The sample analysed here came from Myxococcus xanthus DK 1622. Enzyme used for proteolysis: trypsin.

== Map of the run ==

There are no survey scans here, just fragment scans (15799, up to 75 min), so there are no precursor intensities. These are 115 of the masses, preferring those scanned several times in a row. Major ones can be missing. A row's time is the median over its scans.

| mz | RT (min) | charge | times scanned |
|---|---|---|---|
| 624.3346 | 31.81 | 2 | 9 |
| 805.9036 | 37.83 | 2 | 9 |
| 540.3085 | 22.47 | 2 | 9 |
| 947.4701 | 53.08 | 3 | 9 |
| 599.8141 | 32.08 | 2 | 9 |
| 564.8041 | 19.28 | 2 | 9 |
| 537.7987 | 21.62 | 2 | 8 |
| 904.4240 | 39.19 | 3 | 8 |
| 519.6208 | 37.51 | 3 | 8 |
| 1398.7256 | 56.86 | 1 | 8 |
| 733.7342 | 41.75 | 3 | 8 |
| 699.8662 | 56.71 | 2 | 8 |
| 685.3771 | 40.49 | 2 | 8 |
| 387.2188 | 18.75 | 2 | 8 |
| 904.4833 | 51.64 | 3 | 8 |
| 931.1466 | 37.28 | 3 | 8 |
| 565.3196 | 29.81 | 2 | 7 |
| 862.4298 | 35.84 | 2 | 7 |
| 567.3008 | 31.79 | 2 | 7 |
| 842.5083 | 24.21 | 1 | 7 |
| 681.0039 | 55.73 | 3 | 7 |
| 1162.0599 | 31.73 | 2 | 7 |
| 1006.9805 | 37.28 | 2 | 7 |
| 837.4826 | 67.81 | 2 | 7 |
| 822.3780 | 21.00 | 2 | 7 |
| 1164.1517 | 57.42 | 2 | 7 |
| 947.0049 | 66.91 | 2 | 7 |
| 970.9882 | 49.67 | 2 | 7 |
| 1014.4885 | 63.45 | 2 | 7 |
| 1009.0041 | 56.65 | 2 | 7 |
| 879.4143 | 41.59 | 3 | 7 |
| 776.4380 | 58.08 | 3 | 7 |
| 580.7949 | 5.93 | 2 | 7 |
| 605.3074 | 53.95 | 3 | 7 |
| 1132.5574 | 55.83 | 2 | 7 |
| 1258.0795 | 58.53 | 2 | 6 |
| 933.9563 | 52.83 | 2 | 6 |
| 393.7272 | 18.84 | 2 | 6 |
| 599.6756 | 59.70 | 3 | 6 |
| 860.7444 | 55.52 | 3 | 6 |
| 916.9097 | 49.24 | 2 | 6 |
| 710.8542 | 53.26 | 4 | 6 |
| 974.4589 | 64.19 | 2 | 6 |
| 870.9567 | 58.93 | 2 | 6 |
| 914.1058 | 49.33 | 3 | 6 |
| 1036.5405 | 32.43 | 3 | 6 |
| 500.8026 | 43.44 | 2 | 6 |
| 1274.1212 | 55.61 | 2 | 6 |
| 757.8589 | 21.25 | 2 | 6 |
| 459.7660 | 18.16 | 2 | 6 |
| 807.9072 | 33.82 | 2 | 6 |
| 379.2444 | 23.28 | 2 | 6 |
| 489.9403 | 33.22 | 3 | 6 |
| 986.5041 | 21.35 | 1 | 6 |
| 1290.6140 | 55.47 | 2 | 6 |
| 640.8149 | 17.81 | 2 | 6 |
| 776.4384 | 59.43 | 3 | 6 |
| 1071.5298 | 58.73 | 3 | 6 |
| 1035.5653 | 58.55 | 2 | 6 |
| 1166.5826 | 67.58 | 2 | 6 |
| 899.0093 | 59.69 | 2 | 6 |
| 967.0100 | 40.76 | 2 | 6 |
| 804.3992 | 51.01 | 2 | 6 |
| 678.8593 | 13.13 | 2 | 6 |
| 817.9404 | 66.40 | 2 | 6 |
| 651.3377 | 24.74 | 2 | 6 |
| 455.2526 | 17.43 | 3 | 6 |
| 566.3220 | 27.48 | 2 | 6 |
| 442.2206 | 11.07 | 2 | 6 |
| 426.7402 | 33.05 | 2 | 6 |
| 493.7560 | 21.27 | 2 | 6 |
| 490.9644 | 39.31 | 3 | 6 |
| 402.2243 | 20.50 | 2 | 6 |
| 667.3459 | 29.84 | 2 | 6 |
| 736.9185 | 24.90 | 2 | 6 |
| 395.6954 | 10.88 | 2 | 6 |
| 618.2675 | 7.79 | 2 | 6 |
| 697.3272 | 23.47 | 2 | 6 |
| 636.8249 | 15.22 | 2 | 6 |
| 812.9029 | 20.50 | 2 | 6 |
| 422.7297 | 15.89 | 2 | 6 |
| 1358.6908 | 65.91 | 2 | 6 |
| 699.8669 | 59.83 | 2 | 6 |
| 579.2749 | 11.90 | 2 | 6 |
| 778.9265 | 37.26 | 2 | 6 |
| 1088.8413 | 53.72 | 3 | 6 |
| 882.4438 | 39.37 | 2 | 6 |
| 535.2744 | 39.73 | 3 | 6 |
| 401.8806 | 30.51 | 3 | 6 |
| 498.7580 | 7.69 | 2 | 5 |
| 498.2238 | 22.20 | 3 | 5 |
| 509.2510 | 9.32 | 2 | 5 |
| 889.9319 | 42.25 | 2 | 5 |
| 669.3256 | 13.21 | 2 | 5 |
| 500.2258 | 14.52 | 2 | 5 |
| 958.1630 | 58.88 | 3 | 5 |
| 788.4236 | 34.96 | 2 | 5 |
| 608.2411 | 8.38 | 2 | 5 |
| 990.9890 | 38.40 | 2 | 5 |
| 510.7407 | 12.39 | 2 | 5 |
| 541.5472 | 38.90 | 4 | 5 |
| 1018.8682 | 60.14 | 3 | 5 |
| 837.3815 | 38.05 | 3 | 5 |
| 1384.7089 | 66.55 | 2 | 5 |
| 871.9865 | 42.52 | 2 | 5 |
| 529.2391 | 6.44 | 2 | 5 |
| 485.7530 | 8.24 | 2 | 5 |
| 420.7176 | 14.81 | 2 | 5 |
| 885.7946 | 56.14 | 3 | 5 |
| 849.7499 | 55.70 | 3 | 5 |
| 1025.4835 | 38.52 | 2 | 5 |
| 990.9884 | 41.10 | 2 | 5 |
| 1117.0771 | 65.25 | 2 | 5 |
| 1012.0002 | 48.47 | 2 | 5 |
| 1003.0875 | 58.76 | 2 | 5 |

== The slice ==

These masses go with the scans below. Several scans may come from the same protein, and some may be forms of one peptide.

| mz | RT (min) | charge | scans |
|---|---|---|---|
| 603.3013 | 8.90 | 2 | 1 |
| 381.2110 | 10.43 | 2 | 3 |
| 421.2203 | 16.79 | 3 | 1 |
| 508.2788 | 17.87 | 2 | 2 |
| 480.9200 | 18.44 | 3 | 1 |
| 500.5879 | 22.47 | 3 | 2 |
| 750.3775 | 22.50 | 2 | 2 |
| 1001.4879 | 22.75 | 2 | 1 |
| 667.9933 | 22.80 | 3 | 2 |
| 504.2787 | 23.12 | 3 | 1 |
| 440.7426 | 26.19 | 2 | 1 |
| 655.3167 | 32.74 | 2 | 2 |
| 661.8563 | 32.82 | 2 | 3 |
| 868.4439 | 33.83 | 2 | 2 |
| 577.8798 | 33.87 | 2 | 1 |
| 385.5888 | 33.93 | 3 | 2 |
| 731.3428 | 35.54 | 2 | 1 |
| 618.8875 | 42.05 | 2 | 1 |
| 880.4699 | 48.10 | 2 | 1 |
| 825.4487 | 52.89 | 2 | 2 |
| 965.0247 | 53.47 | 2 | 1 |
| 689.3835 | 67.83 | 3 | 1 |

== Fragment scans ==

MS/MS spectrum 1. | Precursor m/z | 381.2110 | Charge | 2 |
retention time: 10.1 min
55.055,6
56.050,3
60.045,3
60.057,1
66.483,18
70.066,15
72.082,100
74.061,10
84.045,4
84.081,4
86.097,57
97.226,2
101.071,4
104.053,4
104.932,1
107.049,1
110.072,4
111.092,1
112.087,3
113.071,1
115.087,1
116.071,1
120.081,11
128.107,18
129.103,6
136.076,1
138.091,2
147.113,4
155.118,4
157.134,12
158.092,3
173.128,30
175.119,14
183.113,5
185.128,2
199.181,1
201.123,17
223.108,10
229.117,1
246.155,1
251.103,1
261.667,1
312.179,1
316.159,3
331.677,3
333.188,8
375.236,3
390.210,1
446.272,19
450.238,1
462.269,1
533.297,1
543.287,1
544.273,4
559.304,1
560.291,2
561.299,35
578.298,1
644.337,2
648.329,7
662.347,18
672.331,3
Assignment: VTEVTGR (prob. 35%)
Source protein: Cellulose biosynthesis (CelD)-like protein (BHS09_15725, A0AAE6G0B2), if the peptide is right
Marked peaks:
  72.082 immonium V
  74.061 immonium T
  84.045 immonium E-H2O
  112.087 immonium R-NH3
  158.092 y1-NH3
  173.128 a2
  175.119 y1
  183.113 b2-H2O
  201.123 b2
  229.117 internal EV
  316.159 y3-NH3
  331.677 y6++
  333.188 y3
  543.287 y5-H2O
  544.273 y5-NH3
  561.299 y5
  644.337 y6-H2O
  662.347 y6

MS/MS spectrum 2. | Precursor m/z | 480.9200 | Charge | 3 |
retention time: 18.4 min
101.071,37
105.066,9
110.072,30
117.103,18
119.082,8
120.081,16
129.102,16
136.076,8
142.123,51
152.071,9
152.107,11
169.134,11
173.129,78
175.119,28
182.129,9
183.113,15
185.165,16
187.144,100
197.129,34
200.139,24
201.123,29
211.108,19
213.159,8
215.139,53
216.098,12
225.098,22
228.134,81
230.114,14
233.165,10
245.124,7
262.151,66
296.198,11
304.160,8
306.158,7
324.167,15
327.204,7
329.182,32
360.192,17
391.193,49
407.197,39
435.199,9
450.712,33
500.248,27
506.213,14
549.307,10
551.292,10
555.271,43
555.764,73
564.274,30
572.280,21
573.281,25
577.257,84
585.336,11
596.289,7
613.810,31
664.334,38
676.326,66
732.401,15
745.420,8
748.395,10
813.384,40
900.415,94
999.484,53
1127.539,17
Assignment: ITVQVSHVADESR (prob. 99%)
Source protein: Lipoprotein (MXAN_2270, Q1DA32)
Marked peaks:
  101.071 immonium Q
  110.072 immonium H
  173.129 internal TV-CO
  175.119 y1
  183.113 internal TV-H2O
  187.144 a2
  197.129 b2-H2O
  200.139 internal VQ-CO
  201.123 internal TV
  215.139 b2
  225.098 internal SH
  228.134 internal VQ
  245.124 y2-NH3
  262.151 y2
  296.198 b3-H2O
  306.158 internal VSH-H2O
  324.167 internal VSH
  327.204 internal VQV
  329.182 internal TVQ
  391.193 y3
  407.197 y7++
  450.712 y8++
  500.248 y9++
  555.271 y10-H2O++
  555.764 y10-NH3++
  564.274 y10++
  577.257 y5
  613.810 y11++
  664.334 y12++
  676.326 y6
  748.395 b7-NH3
  813.384 y7
  900.415 y8
  999.484 y9
  1127.539 y10

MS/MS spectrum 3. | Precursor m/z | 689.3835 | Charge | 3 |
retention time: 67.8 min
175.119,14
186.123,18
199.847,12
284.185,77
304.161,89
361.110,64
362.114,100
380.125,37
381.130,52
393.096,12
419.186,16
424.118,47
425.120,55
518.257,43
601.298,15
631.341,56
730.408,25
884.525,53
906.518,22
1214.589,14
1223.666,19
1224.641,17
Assignment: LPTLPAELATTDLVLVDER (prob. 90%)
Source protein: Lipoprotein (MXAN_2270, Q1DA32)
Marked peaks:
  175.119 y1
  304.161 y2
  419.186 y3
  518.257 y4
  631.341 y5
  730.408 y6
  906.518 b9
  1223.666 b12

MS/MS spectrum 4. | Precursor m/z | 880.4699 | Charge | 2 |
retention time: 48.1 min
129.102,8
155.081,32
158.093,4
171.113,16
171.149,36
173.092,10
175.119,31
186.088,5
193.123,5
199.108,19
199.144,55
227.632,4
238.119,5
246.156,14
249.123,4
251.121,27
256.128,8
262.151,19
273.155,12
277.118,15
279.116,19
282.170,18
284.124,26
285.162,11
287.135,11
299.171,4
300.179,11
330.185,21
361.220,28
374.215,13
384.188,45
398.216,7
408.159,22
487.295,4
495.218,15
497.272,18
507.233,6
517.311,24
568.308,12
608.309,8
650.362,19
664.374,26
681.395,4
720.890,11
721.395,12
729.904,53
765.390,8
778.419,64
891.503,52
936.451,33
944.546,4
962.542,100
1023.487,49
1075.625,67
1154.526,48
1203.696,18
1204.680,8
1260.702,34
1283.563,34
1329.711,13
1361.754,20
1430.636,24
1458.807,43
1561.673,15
Assignment: ATEPTGQLAINFGVVSR (prob. 99%)
Source protein: Lipoprotein (MXAN_2270, Q1DA32)
Marked peaks:
  155.081 b2-H2O
  158.093 y1-NH3
  171.113 internal PT-CO
  171.149 internal VV-CO
  173.092 b2
  175.119 y1
  186.088 internal GQ
  199.108 internal PT
  199.144 internal VV
  238.119 internal PTG-H2O
  256.128 internal PTG
  262.151 y2
  284.124 b3-H2O
  287.135 internal TGQ
  299.171 internal GQL
  361.220 y3
  384.188 internal PTGQ
  497.272 internal PTGQL
  517.311 y5
  568.308 internal PTGQLA
  664.374 y6
  721.395 y14-NH3++
  729.904 y14++
  778.419 y7
  891.503 y8
  962.542 y9
  1075.625 y10
  1203.696 y11
  1260.702 y12
  1361.754 y13
  1458.807 y14

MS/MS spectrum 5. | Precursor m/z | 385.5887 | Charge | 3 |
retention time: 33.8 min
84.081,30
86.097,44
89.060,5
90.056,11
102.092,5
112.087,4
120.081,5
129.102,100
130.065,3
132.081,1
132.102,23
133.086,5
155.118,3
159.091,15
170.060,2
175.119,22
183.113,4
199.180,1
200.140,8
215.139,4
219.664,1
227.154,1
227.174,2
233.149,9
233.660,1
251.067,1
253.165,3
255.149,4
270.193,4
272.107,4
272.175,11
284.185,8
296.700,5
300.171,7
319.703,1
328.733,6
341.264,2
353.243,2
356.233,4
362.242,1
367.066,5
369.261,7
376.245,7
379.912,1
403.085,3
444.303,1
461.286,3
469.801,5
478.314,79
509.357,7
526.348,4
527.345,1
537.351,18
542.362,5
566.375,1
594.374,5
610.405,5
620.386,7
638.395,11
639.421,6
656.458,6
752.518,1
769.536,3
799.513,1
Assignment: AKWLIVLRR (prob. 99%)
Source protein: Membrane protein (MXAN_6083, Q1CZF5)
Marked peaks:
  84.081 immonium K-NH3
  86.097 immonium L/I
  112.087 immonium R-NH3
  159.091 immonium W
  175.119 y1
  183.113 b2-NH3
  200.140 b2
  328.733 y5++
  356.233 b6++
  369.261 internal VLR
  379.912 parent-NH3+++
  444.303 y3
  469.801 y7-NH3++
  478.314 y7++
  526.348 y4-NH3
  542.362 y8++
  594.374 b5-H2O
  656.458 y5
  752.518 y6-NH3
  769.536 y6

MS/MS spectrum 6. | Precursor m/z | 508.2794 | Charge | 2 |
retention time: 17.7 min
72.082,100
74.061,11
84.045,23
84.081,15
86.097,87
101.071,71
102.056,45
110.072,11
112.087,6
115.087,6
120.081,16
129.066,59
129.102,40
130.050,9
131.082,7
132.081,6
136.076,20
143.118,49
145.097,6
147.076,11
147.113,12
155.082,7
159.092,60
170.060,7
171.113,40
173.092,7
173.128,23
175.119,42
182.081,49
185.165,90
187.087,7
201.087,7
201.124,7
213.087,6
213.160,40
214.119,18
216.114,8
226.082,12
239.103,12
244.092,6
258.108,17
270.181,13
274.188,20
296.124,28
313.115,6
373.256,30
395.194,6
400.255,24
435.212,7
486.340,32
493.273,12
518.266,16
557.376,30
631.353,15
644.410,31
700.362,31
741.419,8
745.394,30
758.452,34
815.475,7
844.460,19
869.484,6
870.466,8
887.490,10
Assignment: GAENSALVVR (prob. 99%)
Source protein: Lipoprotein (MXAN_2270, Q1DA32)
Marked peaks:
  72.082 immonium V
  84.045 immonium E-H2O
  86.097 immonium L/I
  101.071 a2
  102.056 immonium E
  112.087 immonium R-NH3
  129.066 b2
  175.119 y1
  258.108 b3
  274.188 y2
  373.256 y3
  486.340 y4
  557.376 y5
  644.410 y6
  741.419 y7-NH3
  758.452 y7
  869.484 y8-H2O
  870.466 y8-NH3
  887.490 y8

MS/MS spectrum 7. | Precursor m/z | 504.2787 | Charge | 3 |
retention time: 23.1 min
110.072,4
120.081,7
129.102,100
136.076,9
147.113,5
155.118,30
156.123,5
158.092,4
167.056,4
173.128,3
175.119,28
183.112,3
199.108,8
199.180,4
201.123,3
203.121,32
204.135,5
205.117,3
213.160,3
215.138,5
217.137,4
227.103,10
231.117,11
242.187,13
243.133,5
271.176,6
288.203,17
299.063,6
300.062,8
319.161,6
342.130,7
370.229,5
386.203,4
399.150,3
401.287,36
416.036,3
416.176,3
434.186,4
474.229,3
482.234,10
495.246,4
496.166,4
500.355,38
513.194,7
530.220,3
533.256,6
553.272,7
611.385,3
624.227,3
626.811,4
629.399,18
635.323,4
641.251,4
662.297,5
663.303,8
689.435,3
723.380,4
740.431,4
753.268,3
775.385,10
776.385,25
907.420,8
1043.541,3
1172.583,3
Assignment: LKPEDGNQEVLLR (prob. 99%)
Source protein: Lipoprotein (MXAN_2270, Q1DA32)
Marked peaks:
  158.092 y1-NH3
  175.119 y1
  242.187 b2
  271.176 y2-NH3
  288.203 y2
  342.130 internal PED
  370.229 y6-H2O++
  399.150 internal PEDG
  401.287 y3
  500.355 y4
  513.194 internal PEDGN
  611.385 y5-H2O
  626.811 y11-NH3++
  629.399 y5
  635.323 y11++
  641.251 internal PEDGNQ
  740.431 y6-NH3
  1043.541 y9
  1172.583 y10
Another precursor seems to contribute: VMLEVDDGK (2+, m/z 503.25): y1 147.113, y2 204.135, b2 231.117, y3 319.161, y4 434.186, y5 533.256, y6 662.297, y7 775.385

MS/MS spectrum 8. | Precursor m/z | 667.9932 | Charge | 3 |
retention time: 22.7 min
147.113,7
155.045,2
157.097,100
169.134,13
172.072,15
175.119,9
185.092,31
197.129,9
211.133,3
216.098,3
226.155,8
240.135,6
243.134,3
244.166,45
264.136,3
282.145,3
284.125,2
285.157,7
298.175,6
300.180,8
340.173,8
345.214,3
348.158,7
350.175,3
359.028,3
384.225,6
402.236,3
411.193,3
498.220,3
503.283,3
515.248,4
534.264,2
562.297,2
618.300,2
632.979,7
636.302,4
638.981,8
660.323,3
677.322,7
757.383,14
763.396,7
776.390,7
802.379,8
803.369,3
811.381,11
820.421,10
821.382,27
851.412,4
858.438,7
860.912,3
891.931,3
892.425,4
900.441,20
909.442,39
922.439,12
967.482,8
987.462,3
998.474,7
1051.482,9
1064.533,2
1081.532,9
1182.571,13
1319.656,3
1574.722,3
Assignment: SPPVTNSHTNFGPYTGTPK (prob. 99%)
Source protein: Membrane protein (MXAN_6083, Q1CZF5)
Marked peaks:
  147.113 y1
  157.097 a2
  169.134 internal PV-CO
  185.092 b2
  197.129 internal PV
  216.098 internal TN
  226.155 y2-H2O
  244.166 y2
  264.136 b3-H2O
  282.145 b3
  298.175 internal PVT
  345.214 y3
  384.225 y4-H2O
  402.236 y4
  503.283 y5
  638.981 y18+++
  660.323 y12++
  763.396 y7
  802.379 b8-H2O
  803.369 b8-NH3
  811.381 y15++
  820.421 y8
  860.912 y16++
  900.441 y17-H2O++
  909.442 y17++
  967.482 y9
  1081.532 y10

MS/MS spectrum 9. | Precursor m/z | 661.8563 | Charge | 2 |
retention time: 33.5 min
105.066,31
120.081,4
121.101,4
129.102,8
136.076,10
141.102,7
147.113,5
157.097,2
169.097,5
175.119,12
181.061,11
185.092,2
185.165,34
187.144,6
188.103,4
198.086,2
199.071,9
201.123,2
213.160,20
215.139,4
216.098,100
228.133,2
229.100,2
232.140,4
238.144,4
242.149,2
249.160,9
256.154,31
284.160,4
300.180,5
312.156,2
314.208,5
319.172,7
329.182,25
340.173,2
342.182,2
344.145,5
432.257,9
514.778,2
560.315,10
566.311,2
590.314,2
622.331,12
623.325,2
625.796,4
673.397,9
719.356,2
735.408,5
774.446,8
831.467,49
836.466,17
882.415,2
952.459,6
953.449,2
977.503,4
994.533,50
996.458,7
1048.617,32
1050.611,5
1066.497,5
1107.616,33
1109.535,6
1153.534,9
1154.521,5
Assignment: SQLYGTLQISGR (prob. 99%)
Source protein: Uncharacterized protein (MXAN_2569, Q1D985)
Marked peaks:
  136.076 immonium Y
  175.119 y1
  187.144 internal TL-CO
  188.103 a2
  198.086 b2-H2O
  199.071 b2-NH3
  201.123 internal IS
  215.139 internal TL
  216.098 b2
  232.140 y2
  242.149 internal QL
  312.156 b3-NH3
  319.172 y3
  329.182 b3
  432.257 y4
  560.315 y5
  673.397 y6
  774.446 y7
  831.467 y8
  977.503 y9-NH3
  994.533 y9
  1107.616 y10
Another precursor seems to contribute: LVINYEGVASEK (2+, m/z 661.35): y1 147.113, b2 213.160, y6 590.314, y7 719.356, y8 882.415, y9 996.458

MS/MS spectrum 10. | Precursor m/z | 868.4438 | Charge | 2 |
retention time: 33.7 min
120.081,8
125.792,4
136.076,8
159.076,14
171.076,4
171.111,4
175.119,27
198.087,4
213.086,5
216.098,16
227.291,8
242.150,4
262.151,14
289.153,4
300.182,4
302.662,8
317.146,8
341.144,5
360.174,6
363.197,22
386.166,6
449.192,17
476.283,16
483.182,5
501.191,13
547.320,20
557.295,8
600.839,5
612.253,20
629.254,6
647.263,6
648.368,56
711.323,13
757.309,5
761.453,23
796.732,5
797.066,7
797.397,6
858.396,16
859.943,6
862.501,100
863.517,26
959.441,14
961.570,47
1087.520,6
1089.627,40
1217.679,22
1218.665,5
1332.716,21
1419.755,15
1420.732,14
Assignment: TGGTSDQQVTITALTSR (prob. 99%)
Source protein: Lipoprotein (MXAN_2270, Q1DA32)
Marked peaks:
  159.076 b2
  175.119 y1
  198.087 b3-H2O
  216.098 b3
  262.151 y2
  289.153 a4
  317.146 b4
  363.197 y3
  386.166 b5-H2O
  476.283 y4
  501.191 b6-H2O
  547.320 y5
  600.839 y11-NH3++
  629.254 b7-H2O
  647.263 b7
  648.368 y6
  757.309 b8-H2O
  761.453 y7
  862.501 y8
  961.570 y9
  1089.627 y10
  1217.679 y11
  1332.716 y12
  1419.755 y13

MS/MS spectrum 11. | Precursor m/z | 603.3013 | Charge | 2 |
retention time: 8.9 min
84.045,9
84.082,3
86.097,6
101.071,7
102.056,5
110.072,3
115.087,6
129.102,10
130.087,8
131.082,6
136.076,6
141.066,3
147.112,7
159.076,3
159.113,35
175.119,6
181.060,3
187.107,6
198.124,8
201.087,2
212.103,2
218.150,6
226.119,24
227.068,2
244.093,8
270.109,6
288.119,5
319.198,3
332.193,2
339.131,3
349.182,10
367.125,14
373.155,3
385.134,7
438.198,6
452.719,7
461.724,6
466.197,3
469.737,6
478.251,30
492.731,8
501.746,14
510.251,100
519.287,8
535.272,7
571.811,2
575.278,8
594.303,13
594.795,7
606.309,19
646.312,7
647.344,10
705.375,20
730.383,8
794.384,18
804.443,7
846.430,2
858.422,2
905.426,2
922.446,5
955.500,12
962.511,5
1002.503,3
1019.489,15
Assignment: QDGTVVASETAK (prob. 98%)
Source protein: Lipoprotein (MXAN_2270, Q1DA32)
Marked peaks:
  84.045 immonium E-H2O
  84.082 immonium K-NH3
  101.071 a1
  102.056 immonium E
  129.102 y1-H2O
  130.087 y1-NH3
  147.112 y1
  218.150 y2
  227.068 b2-NH3
  244.093 b2
  270.109 internal ASE-H2O
  288.119 internal ASE
  319.198 y3
  385.134 b4-NH3
  535.272 y5
  594.303 parent-H2O++
  594.795 parent-NH3++
  606.309 y6
  705.375 y7
  804.443 y8
  962.511 y10

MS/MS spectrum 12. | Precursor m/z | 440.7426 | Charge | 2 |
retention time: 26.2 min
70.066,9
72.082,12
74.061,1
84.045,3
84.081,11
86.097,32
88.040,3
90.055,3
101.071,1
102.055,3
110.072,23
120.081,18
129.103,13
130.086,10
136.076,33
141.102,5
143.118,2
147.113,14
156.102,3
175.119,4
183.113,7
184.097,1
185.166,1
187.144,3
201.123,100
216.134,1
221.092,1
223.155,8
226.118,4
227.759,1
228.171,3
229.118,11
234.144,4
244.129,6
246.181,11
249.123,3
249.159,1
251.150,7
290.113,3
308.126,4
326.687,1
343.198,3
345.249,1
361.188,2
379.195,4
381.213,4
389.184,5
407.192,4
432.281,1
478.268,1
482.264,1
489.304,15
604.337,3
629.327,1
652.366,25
Assignment: DLYGSVVK (prob. 99%)
Source protein: Membrane protein (MXAN_6083, Q1CZF5)
Marked peaks:
  72.082 immonium V
  84.081 immonium K-NH3
  86.097 immonium L/I
  88.040 a1
  129.103 y1-H2O
  130.086 y1-NH3
  136.076 immonium Y
  147.113 y1
  201.123 a2
  221.092 internal YG
  226.118 internal GSV-H2O
  228.171 y2-H2O
  229.118 b2
  244.129 internal GSV
  246.181 y2
  290.113 internal YGS-H2O
  308.126 internal YGS
  326.687 y6++
  343.198 internal GSVV
  345.249 y3
  407.192 internal YGSV
  432.281 y4
  489.304 y5
  652.366 y6

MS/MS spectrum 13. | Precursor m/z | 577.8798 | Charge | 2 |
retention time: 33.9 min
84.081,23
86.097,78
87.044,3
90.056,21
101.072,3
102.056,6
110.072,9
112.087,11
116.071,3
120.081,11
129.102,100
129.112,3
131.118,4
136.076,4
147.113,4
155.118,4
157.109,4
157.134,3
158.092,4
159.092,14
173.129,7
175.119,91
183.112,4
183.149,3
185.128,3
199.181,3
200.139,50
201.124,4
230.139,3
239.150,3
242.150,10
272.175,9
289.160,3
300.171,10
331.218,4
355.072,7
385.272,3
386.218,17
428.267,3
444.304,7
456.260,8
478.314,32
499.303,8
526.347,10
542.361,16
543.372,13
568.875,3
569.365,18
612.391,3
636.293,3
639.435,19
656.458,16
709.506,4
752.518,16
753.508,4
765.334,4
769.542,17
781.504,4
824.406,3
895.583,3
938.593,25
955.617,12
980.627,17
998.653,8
The same neutral mass as scan 5, at another charge and at about the same time. Shared peaks include scan 5's b2, y1, y3, y5, y6, y7++ and y8++.
Assignment: AKWLIVLRR (prob. 99%)
Source protein: Membrane protein (MXAN_6083, Q1CZF5)
Marked peaks:
  84.081 immonium K-NH3
  86.097 immonium L/I
  112.087 immonium R-NH3
  129.112 immonium R
  157.109 y1-H2O
  158.092 y1-NH3
  159.092 immonium W
  175.119 y1
  183.112 b2-NH3
  200.139 b2
  272.175 internal WL-CO
  300.171 internal WL
  331.218 y2
  385.272 y6++
  386.218 b3
  428.267 internal KWL
  444.304 y3
  478.314 y7++
  499.303 b4
  526.347 y4-NH3
  542.361 y8++
  543.372 y4
  568.875 parent-H2O++
  569.365 parent-NH3++
  612.391 b5
  639.435 y5-NH3
  656.458 y5
  752.518 y6-NH3
  769.542 y6
  938.593 y7-NH3
  955.617 y7
  980.627 b8

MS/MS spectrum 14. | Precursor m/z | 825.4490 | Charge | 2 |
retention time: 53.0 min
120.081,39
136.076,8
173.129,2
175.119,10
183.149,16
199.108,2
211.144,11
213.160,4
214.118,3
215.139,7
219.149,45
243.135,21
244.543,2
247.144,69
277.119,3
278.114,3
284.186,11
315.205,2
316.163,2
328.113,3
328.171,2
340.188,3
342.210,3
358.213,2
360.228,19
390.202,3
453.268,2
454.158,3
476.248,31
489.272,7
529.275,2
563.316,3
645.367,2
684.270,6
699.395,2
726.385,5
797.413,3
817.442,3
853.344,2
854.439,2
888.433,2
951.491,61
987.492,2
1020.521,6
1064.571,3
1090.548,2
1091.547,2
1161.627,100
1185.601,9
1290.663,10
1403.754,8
Assignment: FVLEPLPGAYSVTTR (prob. 99%)
Source protein: Lipoprotein (MXAN_2270, Q1DA32)
Marked peaks:
  120.081 immonium F
  136.076 immonium Y
  175.119 y1
  183.149 internal PL-CO
  211.144 internal PL
  213.160 internal VL
  215.139 internal LE-CO
  219.149 a2
  243.135 internal LE
  247.144 b2
  340.188 internal LEP
  360.228 b3
  390.202 y7-H2O++
  453.268 internal LEPL
  476.248 y9++
  489.272 b4
  563.316 y5
  726.385 y6
  797.413 y7
  854.439 y8
  951.491 y9
  1064.571 y10
  1161.627 y11
  1290.663 y12
  1403.754 y13

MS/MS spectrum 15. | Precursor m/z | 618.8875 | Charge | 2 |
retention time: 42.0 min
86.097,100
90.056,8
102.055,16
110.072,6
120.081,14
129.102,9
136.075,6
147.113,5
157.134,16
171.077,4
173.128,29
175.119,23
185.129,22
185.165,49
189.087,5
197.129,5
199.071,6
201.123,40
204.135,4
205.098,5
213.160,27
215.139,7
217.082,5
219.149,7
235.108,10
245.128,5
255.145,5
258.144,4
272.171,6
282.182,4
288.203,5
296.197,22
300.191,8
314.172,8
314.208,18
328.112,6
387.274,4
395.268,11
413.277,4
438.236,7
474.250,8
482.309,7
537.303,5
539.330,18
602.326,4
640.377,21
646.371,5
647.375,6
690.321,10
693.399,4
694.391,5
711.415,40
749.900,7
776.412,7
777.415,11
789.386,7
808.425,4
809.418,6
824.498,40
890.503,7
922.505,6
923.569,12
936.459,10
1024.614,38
Assignment: IVTVIATGPLPR (prob. 99%)
Source protein: Lipoprotein (MXAN_2270, Q1DA32)
Marked peaks:
  86.097 immonium L/I
  157.134 internal IA-CO
  173.128 internal VT-CO
  175.119 y1
  185.129 internal IA
  185.165 a2
  201.123 internal VT
  213.160 b2
  255.145 y2-NH3
  272.171 y2
  282.182 internal VTV-H2O
  296.197 b3-H2O
  300.191 internal VTV
  314.208 b3
  395.268 b4-H2O
  413.277 b4
  482.309 y4
  539.330 y5
  640.377 y6
  693.399 y7-H2O
  694.391 y7-NH3
  711.415 y7
  824.498 y8
  923.569 y9
  1024.614 y10

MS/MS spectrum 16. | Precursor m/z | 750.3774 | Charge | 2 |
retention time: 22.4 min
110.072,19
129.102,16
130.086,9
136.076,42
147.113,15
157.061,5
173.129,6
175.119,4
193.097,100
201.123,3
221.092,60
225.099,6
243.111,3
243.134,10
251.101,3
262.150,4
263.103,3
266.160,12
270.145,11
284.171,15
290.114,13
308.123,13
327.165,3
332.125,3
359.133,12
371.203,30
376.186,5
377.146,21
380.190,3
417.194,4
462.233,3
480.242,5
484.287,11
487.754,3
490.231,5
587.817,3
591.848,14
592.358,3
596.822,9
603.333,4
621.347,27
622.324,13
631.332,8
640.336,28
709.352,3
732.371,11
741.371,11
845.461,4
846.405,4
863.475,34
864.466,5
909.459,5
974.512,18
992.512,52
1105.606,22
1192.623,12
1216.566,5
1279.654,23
Assignment: GYSSLELEHLSHK (prob. 99%)
Source protein: Membrane protein (MXAN_6083, Q1CZF5)
Marked peaks:
  110.072 immonium H
  129.102 y1-H2O
  130.086 y1-NH3
  136.076 immonium Y
  147.113 y1
  173.129 internal SL-CO
  193.097 a2
  201.123 internal SL
  221.092 b2
  225.099 internal SH
  243.134 internal LE
  251.101 internal YS
  266.160 y2-H2O
  284.171 y2
  290.114 b3-H2O
  308.123 b3
  371.203 y3
  377.146 b4-H2O
  380.190 internal LEH
  417.194 internal SSLE
  484.287 y4
  487.754 y8-H2O++
  490.231 b5-H2O
  587.817 y10-H2O++
  596.822 y10++
  603.333 y5-H2O
  621.347 y5
  631.332 y11-H2O++
  640.336 y11++
  741.371 parent-H2O++
  845.461 y7-H2O
  863.475 y7
  974.512 y8-H2O
  992.512 y8
  1105.606 y9
  1192.623 y10
  1216.566 b11
  1279.654 y11

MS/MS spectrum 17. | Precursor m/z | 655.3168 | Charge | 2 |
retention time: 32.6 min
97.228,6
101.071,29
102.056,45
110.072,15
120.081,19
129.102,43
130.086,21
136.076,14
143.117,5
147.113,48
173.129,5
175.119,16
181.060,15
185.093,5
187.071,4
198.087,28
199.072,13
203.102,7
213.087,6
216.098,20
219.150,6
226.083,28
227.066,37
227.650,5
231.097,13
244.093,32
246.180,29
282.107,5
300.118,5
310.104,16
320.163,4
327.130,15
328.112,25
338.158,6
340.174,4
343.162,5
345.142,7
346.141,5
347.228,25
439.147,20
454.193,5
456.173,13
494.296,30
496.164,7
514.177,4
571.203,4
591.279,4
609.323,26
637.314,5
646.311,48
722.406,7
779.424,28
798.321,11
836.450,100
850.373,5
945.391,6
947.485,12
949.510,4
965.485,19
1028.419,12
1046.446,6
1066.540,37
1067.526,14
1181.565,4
Assignment: QDTEGGLDFTVK (prob. 99%)
Source protein: Membrane protein (MXAN_6083, Q1CZF5)
Marked peaks:
  101.071 a1
  102.056 immonium E
  120.081 immonium F
  129.102 y1-H2O
  130.086 y1-NH3
  147.113 y1
  187.071 internal EG
  203.102 internal TE-CO
  213.087 internal TE-H2O
  216.098 a2
  226.083 b2-H2O
  227.066 b2-NH3
  231.097 internal TE
  244.093 b2
  246.180 y2
  327.130 b3-H2O
  328.112 b3-NH3
  343.162 internal GGLD
  345.142 b3
  347.228 y3
  456.173 b4-H2O
  494.296 y4
  514.177 b5-NH3
  571.203 b6-NH3
  609.323 y5
  646.311 parent-H2O++
  722.406 y6
  779.424 y7
  798.321 b8-H2O
  836.450 y8
  945.391 b9-H2O
  947.485 y9-H2O
  965.485 y9
  1046.446 b10-H2O
  1066.540 y10
  1181.565 y11

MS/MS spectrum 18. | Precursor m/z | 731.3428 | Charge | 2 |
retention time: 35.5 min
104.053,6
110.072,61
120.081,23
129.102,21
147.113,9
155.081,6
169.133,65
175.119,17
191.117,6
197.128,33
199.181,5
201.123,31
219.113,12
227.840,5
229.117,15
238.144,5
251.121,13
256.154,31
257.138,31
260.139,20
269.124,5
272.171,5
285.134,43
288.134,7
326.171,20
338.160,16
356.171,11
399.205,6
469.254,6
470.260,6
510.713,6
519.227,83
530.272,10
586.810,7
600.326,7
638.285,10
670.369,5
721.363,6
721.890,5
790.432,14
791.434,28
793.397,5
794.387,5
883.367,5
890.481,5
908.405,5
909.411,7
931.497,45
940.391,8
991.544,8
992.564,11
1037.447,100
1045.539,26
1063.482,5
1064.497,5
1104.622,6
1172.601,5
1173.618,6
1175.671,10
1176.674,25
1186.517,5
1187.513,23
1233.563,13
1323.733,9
Assignment: DIPVPGNMGQYDR (prob. 99%)
Source protein: Lipoprotein (MXAN_2270, Q1DA32)
Marked peaks:
  104.053 immonium M
  175.119 y1
  201.123 a2
  229.117 b2
  269.124 internal PGN
  326.171 b3
  510.713 y9-NH3++
  519.227 y9++
  638.285 y5
  883.367 y7
  940.391 y8
  1037.447 y9
  1233.563 y11

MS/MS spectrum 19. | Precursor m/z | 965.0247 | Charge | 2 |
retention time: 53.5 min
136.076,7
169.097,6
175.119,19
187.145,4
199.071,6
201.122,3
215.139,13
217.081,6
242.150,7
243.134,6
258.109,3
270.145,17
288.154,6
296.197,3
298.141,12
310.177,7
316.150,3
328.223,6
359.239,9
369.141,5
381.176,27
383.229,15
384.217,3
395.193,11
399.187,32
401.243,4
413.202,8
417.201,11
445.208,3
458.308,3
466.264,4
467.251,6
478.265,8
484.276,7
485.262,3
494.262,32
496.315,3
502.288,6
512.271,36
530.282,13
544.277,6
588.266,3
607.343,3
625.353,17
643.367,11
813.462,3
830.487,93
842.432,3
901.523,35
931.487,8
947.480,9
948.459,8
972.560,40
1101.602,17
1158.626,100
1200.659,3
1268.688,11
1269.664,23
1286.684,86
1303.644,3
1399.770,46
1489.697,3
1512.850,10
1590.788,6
Assignment: ESVTLIQGEAAPGAFVALR (prob. 99%)
Source protein: Lipoprotein (MXAN_2270, Q1DA32)
Marked peaks:
  169.097 internal AP
  175.119 y1
  187.145 internal TL-CO
  199.071 b2-H2O
  201.122 internal VT
  215.139 internal TL
  217.081 b2
  242.150 internal IQ
  258.109 internal GEA
  288.154 a3
  298.141 b3-H2O
  316.150 b3
  328.223 internal TLI
  359.239 y3
  399.187 b4-H2O
  417.201 b4
  458.308 y4
  502.288 a5
  512.271 b5-H2O
  530.282 b5
  625.353 b6-H2O
  643.367 b6
  813.462 y8-NH3
  830.487 y8
  901.523 y9
  972.560 y10
  1101.602 y11
  1158.626 y12
  1269.664 y13-NH3
  1286.684 y13
  1399.770 y14
  1512.850 y15

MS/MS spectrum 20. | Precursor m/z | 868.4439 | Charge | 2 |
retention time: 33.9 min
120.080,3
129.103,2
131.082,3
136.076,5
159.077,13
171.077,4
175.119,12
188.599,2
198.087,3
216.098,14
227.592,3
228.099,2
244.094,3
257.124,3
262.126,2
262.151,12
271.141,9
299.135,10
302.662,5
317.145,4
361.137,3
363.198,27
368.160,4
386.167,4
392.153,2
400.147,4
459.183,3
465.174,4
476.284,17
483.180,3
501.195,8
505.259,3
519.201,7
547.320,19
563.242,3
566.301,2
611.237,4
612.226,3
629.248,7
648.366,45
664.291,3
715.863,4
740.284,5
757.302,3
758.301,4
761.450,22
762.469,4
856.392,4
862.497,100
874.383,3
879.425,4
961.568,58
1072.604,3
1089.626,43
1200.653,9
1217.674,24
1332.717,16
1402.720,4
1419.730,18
The same precursor as scan 10 and at about the same time. The peaks in common include that scan's y6, y7, y8, y9, y10, y11, y12 and y13.
Assignment: TGGTSDQQVTITALTSR (prob. 99%)
Source protein: Lipoprotein (MXAN_2270, Q1DA32)
Marked peaks:
  131.082 a2
  159.077 b2
  175.119 y1
  198.087 b3-H2O
  216.098 b3
  244.094 internal DQ
  257.124 internal QQ
  262.151 y2
  299.135 b4-H2O
  317.145 b4
  361.137 internal GTSD
  363.198 y3
  386.167 b5-H2O
  459.183 internal SDQQ
  476.284 y4
  501.195 b6-H2O
  519.201 b6
  547.320 y5
  629.248 b7-H2O
  648.366 y6
  758.301 b8-NH3
  761.450 y7
  862.497 y8
  874.383 b9
  961.568 y9
  1072.604 y10-NH3
  1089.626 y10
  1200.653 y11-NH3
  1217.674 y11
  1332.717 y12
  1402.720 y13-NH3
  1419.730 y13

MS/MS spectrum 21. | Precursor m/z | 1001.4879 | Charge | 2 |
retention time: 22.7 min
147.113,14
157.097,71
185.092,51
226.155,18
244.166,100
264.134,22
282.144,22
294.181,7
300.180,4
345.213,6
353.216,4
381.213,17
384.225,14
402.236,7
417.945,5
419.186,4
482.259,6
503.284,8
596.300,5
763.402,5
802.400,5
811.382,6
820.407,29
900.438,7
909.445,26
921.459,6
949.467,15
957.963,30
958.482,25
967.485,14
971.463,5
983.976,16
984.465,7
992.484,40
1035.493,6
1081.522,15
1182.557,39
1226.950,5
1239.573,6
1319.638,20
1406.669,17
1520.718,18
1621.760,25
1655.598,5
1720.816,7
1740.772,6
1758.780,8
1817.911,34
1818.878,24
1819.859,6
Same neutral mass as scan 8, in a different charge state and at about the same time. Shared peaks include scan 8's y3, y4, y5, y7, y9, y10, y15++ and y17++.
Assignment: SPPVTNSHTNFGPYTGTPK (prob. 99%)
Source protein: Membrane protein (MXAN_6083, Q1CZF5)
Marked peaks:
  147.113 y1
  157.097 a2
  185.092 b2
  226.155 y2-H2O
  244.166 y2
  264.134 b3-H2O
  282.144 b3
  294.181 internal PPV
  345.213 y3
  353.216 a4
  381.213 b4
  384.225 y4-H2O
  402.236 y4
  482.259 b5
  503.284 y5
  596.300 b6
  763.402 y7
  802.400 y8-H2O
  811.382 y15++
  820.407 b8
  900.438 y17-H2O++
  909.445 y17++
  949.467 y9-H2O
  957.963 y18++
  967.485 y9
  992.484 parent-H2O++
  1035.493 b10
  1081.522 y10
  1182.557 b11
  1239.573 b12
  1319.638 y12
  1406.669 y13
  1520.718 y14
  1621.760 y15
  1720.816 y16
  1740.772 b17-H2O

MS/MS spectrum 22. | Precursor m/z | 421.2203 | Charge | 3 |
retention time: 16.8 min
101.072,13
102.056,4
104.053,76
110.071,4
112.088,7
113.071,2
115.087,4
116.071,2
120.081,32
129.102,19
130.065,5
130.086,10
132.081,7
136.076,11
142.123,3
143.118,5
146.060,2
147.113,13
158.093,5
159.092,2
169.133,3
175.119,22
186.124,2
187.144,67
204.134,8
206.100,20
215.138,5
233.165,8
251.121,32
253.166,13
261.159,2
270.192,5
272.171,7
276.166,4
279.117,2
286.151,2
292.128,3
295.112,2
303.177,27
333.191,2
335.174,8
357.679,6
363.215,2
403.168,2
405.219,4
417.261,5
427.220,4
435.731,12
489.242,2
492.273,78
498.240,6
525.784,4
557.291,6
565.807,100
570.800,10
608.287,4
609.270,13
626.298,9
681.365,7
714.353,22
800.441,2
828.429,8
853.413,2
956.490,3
Assignment: MFLRPQGEQR (prob. 99%)
Source protein: Lipoprotein (MXAN_2270, Q1DA32)
Marked peaks:
  101.072 immonium Q
  102.056 immonium E
  104.053 immonium M
  112.088 immonium R-NH3
  120.081 immonium F
  158.093 y1-NH3
  175.119 y1
  233.165 internal FL-CO
  251.121 a2
  261.159 internal FL
  270.192 internal LR
  279.117 b2
  286.151 y2-NH3
  303.177 y2
  357.679 y6++
  417.261 internal FLR
  427.220 y7-NH3++
  435.731 y7++
  489.242 y4
  492.273 y8++
  557.291 y9-NH3++
  565.807 y9++
  714.353 y6

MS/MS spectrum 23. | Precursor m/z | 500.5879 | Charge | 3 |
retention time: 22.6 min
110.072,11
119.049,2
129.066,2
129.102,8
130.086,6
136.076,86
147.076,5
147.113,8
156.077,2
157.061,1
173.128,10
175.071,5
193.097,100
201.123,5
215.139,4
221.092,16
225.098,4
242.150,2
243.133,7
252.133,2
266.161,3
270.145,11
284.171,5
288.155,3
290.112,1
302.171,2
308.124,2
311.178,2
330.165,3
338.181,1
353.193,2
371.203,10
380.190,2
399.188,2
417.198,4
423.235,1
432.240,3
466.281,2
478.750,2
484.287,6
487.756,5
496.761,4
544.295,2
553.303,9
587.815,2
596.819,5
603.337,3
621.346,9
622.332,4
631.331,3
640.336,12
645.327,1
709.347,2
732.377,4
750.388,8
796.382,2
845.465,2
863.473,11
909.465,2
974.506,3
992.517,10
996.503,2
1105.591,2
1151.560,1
The same neutral mass as scan 16, at another charge and at about the same time. Recurring here: scan 16's y3, y4, y5, y7, y8, y9, y10++ and y11++.
Assignment: GYSSLELEHLSHK (prob. 99%)
Source protein: Membrane protein (MXAN_6083, Q1CZF5)
Marked peaks:
  110.072 immonium H
  129.102 y1-H2O
  130.086 y1-NH3
  136.076 immonium Y
  147.076 internal SS-CO
  147.113 y1
  157.061 internal SS-H2O
  173.128 internal SL-CO
  175.071 internal SS
  193.097 a2
  201.123 internal SL
  215.139 internal LE-CO
  221.092 b2
  225.098 internal SH
  243.133 internal LE
  266.161 y2-H2O
  270.145 internal SSL-H2O
  284.171 y2
  288.155 internal SSL
  290.112 b3-H2O
  302.171 y5-H2O++
  308.124 b3
  311.178 y5++
  330.165 internal SLE
  338.181 internal HLS
  353.193 y3-H2O
  371.203 y3
  380.190 internal LEH
  417.198 internal SSLE
  423.235 y7-H2O++
  432.240 y7++
  466.281 y4-H2O
  484.287 y4
  487.756 y8-H2O++
  496.761 y8++
  544.295 y9-H2O++
  553.303 y9++
  587.815 y10-H2O++
  596.819 y10++
  603.337 y5-H2O
  621.346 y5
  631.331 y11-H2O++
  640.336 y11++
  732.377 y6-H2O
  750.388 y6
  845.465 y7-H2O
  863.473 y7
  974.506 y8-H2O
  992.517 y8
  1105.591 y9

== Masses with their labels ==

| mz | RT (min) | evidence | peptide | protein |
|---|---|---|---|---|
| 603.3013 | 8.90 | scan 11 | QDGTVVASETAK | Lipoprotein (Q1DA32) |
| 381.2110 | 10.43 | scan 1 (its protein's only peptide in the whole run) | VTEVTGR (only a guess) | Cellulose biosynthesis (CelD)-like protein (A0AAE6G0B2), if the peptide is right (rests on one peptide) |
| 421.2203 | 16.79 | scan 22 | MFLRPQGEQR | Lipoprotein (Q1DA32) |
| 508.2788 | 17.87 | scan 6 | GAENSALVVR | Lipoprotein (Q1DA32) |
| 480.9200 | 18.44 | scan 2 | ITVQVSHVADESR | Lipoprotein (Q1DA32) |
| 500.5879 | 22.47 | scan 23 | GYSSLELEHLSHK | Membrane protein (Q1CZF5) |
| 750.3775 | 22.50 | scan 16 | GYSSLELEHLSHK | Membrane protein (Q1CZF5) |
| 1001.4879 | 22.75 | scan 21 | SPPVTNSHTNFGPYTGTPK | Membrane protein (Q1CZF5) |
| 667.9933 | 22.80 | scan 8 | SPPVTNSHTNFGPYTGTPK | Membrane protein (Q1CZF5) |
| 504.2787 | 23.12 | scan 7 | LKPEDGNQEVLLR | Lipoprotein (Q1DA32) |
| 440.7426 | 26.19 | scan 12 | DLYGSVVK | Membrane protein (Q1CZF5) |
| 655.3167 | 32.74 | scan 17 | QDTEGGLDFTVK | Membrane protein (Q1CZF5) |
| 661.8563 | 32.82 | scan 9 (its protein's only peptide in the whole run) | SQLYGTLQISGR | Uncharacterized protein (Q1D985) (rests on one peptide) |
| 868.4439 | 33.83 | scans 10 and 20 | TGGTSDQQVTITALTSR | Lipoprotein (Q1DA32) |
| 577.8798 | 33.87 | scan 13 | AKWLIVLRR | Membrane protein (Q1CZF5) |
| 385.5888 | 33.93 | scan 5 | AKWLIVLRR | Membrane protein (Q1CZF5) |
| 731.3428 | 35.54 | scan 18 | DIPVPGNMGQYDR | Lipoprotein (Q1DA32) |
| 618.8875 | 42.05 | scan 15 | IVTVIATGPLPR | Lipoprotein (Q1DA32) |
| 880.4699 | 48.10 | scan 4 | ATEPTGQLAINFGVVSR | Lipoprotein (Q1DA32) |
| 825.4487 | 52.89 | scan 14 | FVLEPLPGAYSVTTR | Lipoprotein (Q1DA32) |
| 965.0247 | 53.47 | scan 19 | ESVTLIQGEAAPGAFVALR | Lipoprotein (Q1DA32) |
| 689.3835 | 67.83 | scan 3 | LPTLPAELATTDLVLVDER | Lipoprotein (Q1DA32) |

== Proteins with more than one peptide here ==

- Scans 2, 3, 4, 6, 7, 10, 11, 14, 15, 18, 19, 20 and 22: 12 peptides of Lipoprotein (MXAN_2270, Q1DA32). These scans cover residues 89-100, 310-319, 358-386, 427-460, 465-483, 540-552, 572-607 and 647-663 of its 768 residues.
- Scans 5, 8, 12, 13, 16, 17, 21 and 23: 5 peptides of Membrane protein (MXAN_6083, Q1CZF5). These scans cover residues 2-20, 79-87, 125-137, 177-188 and 251-258 of its 414 residues.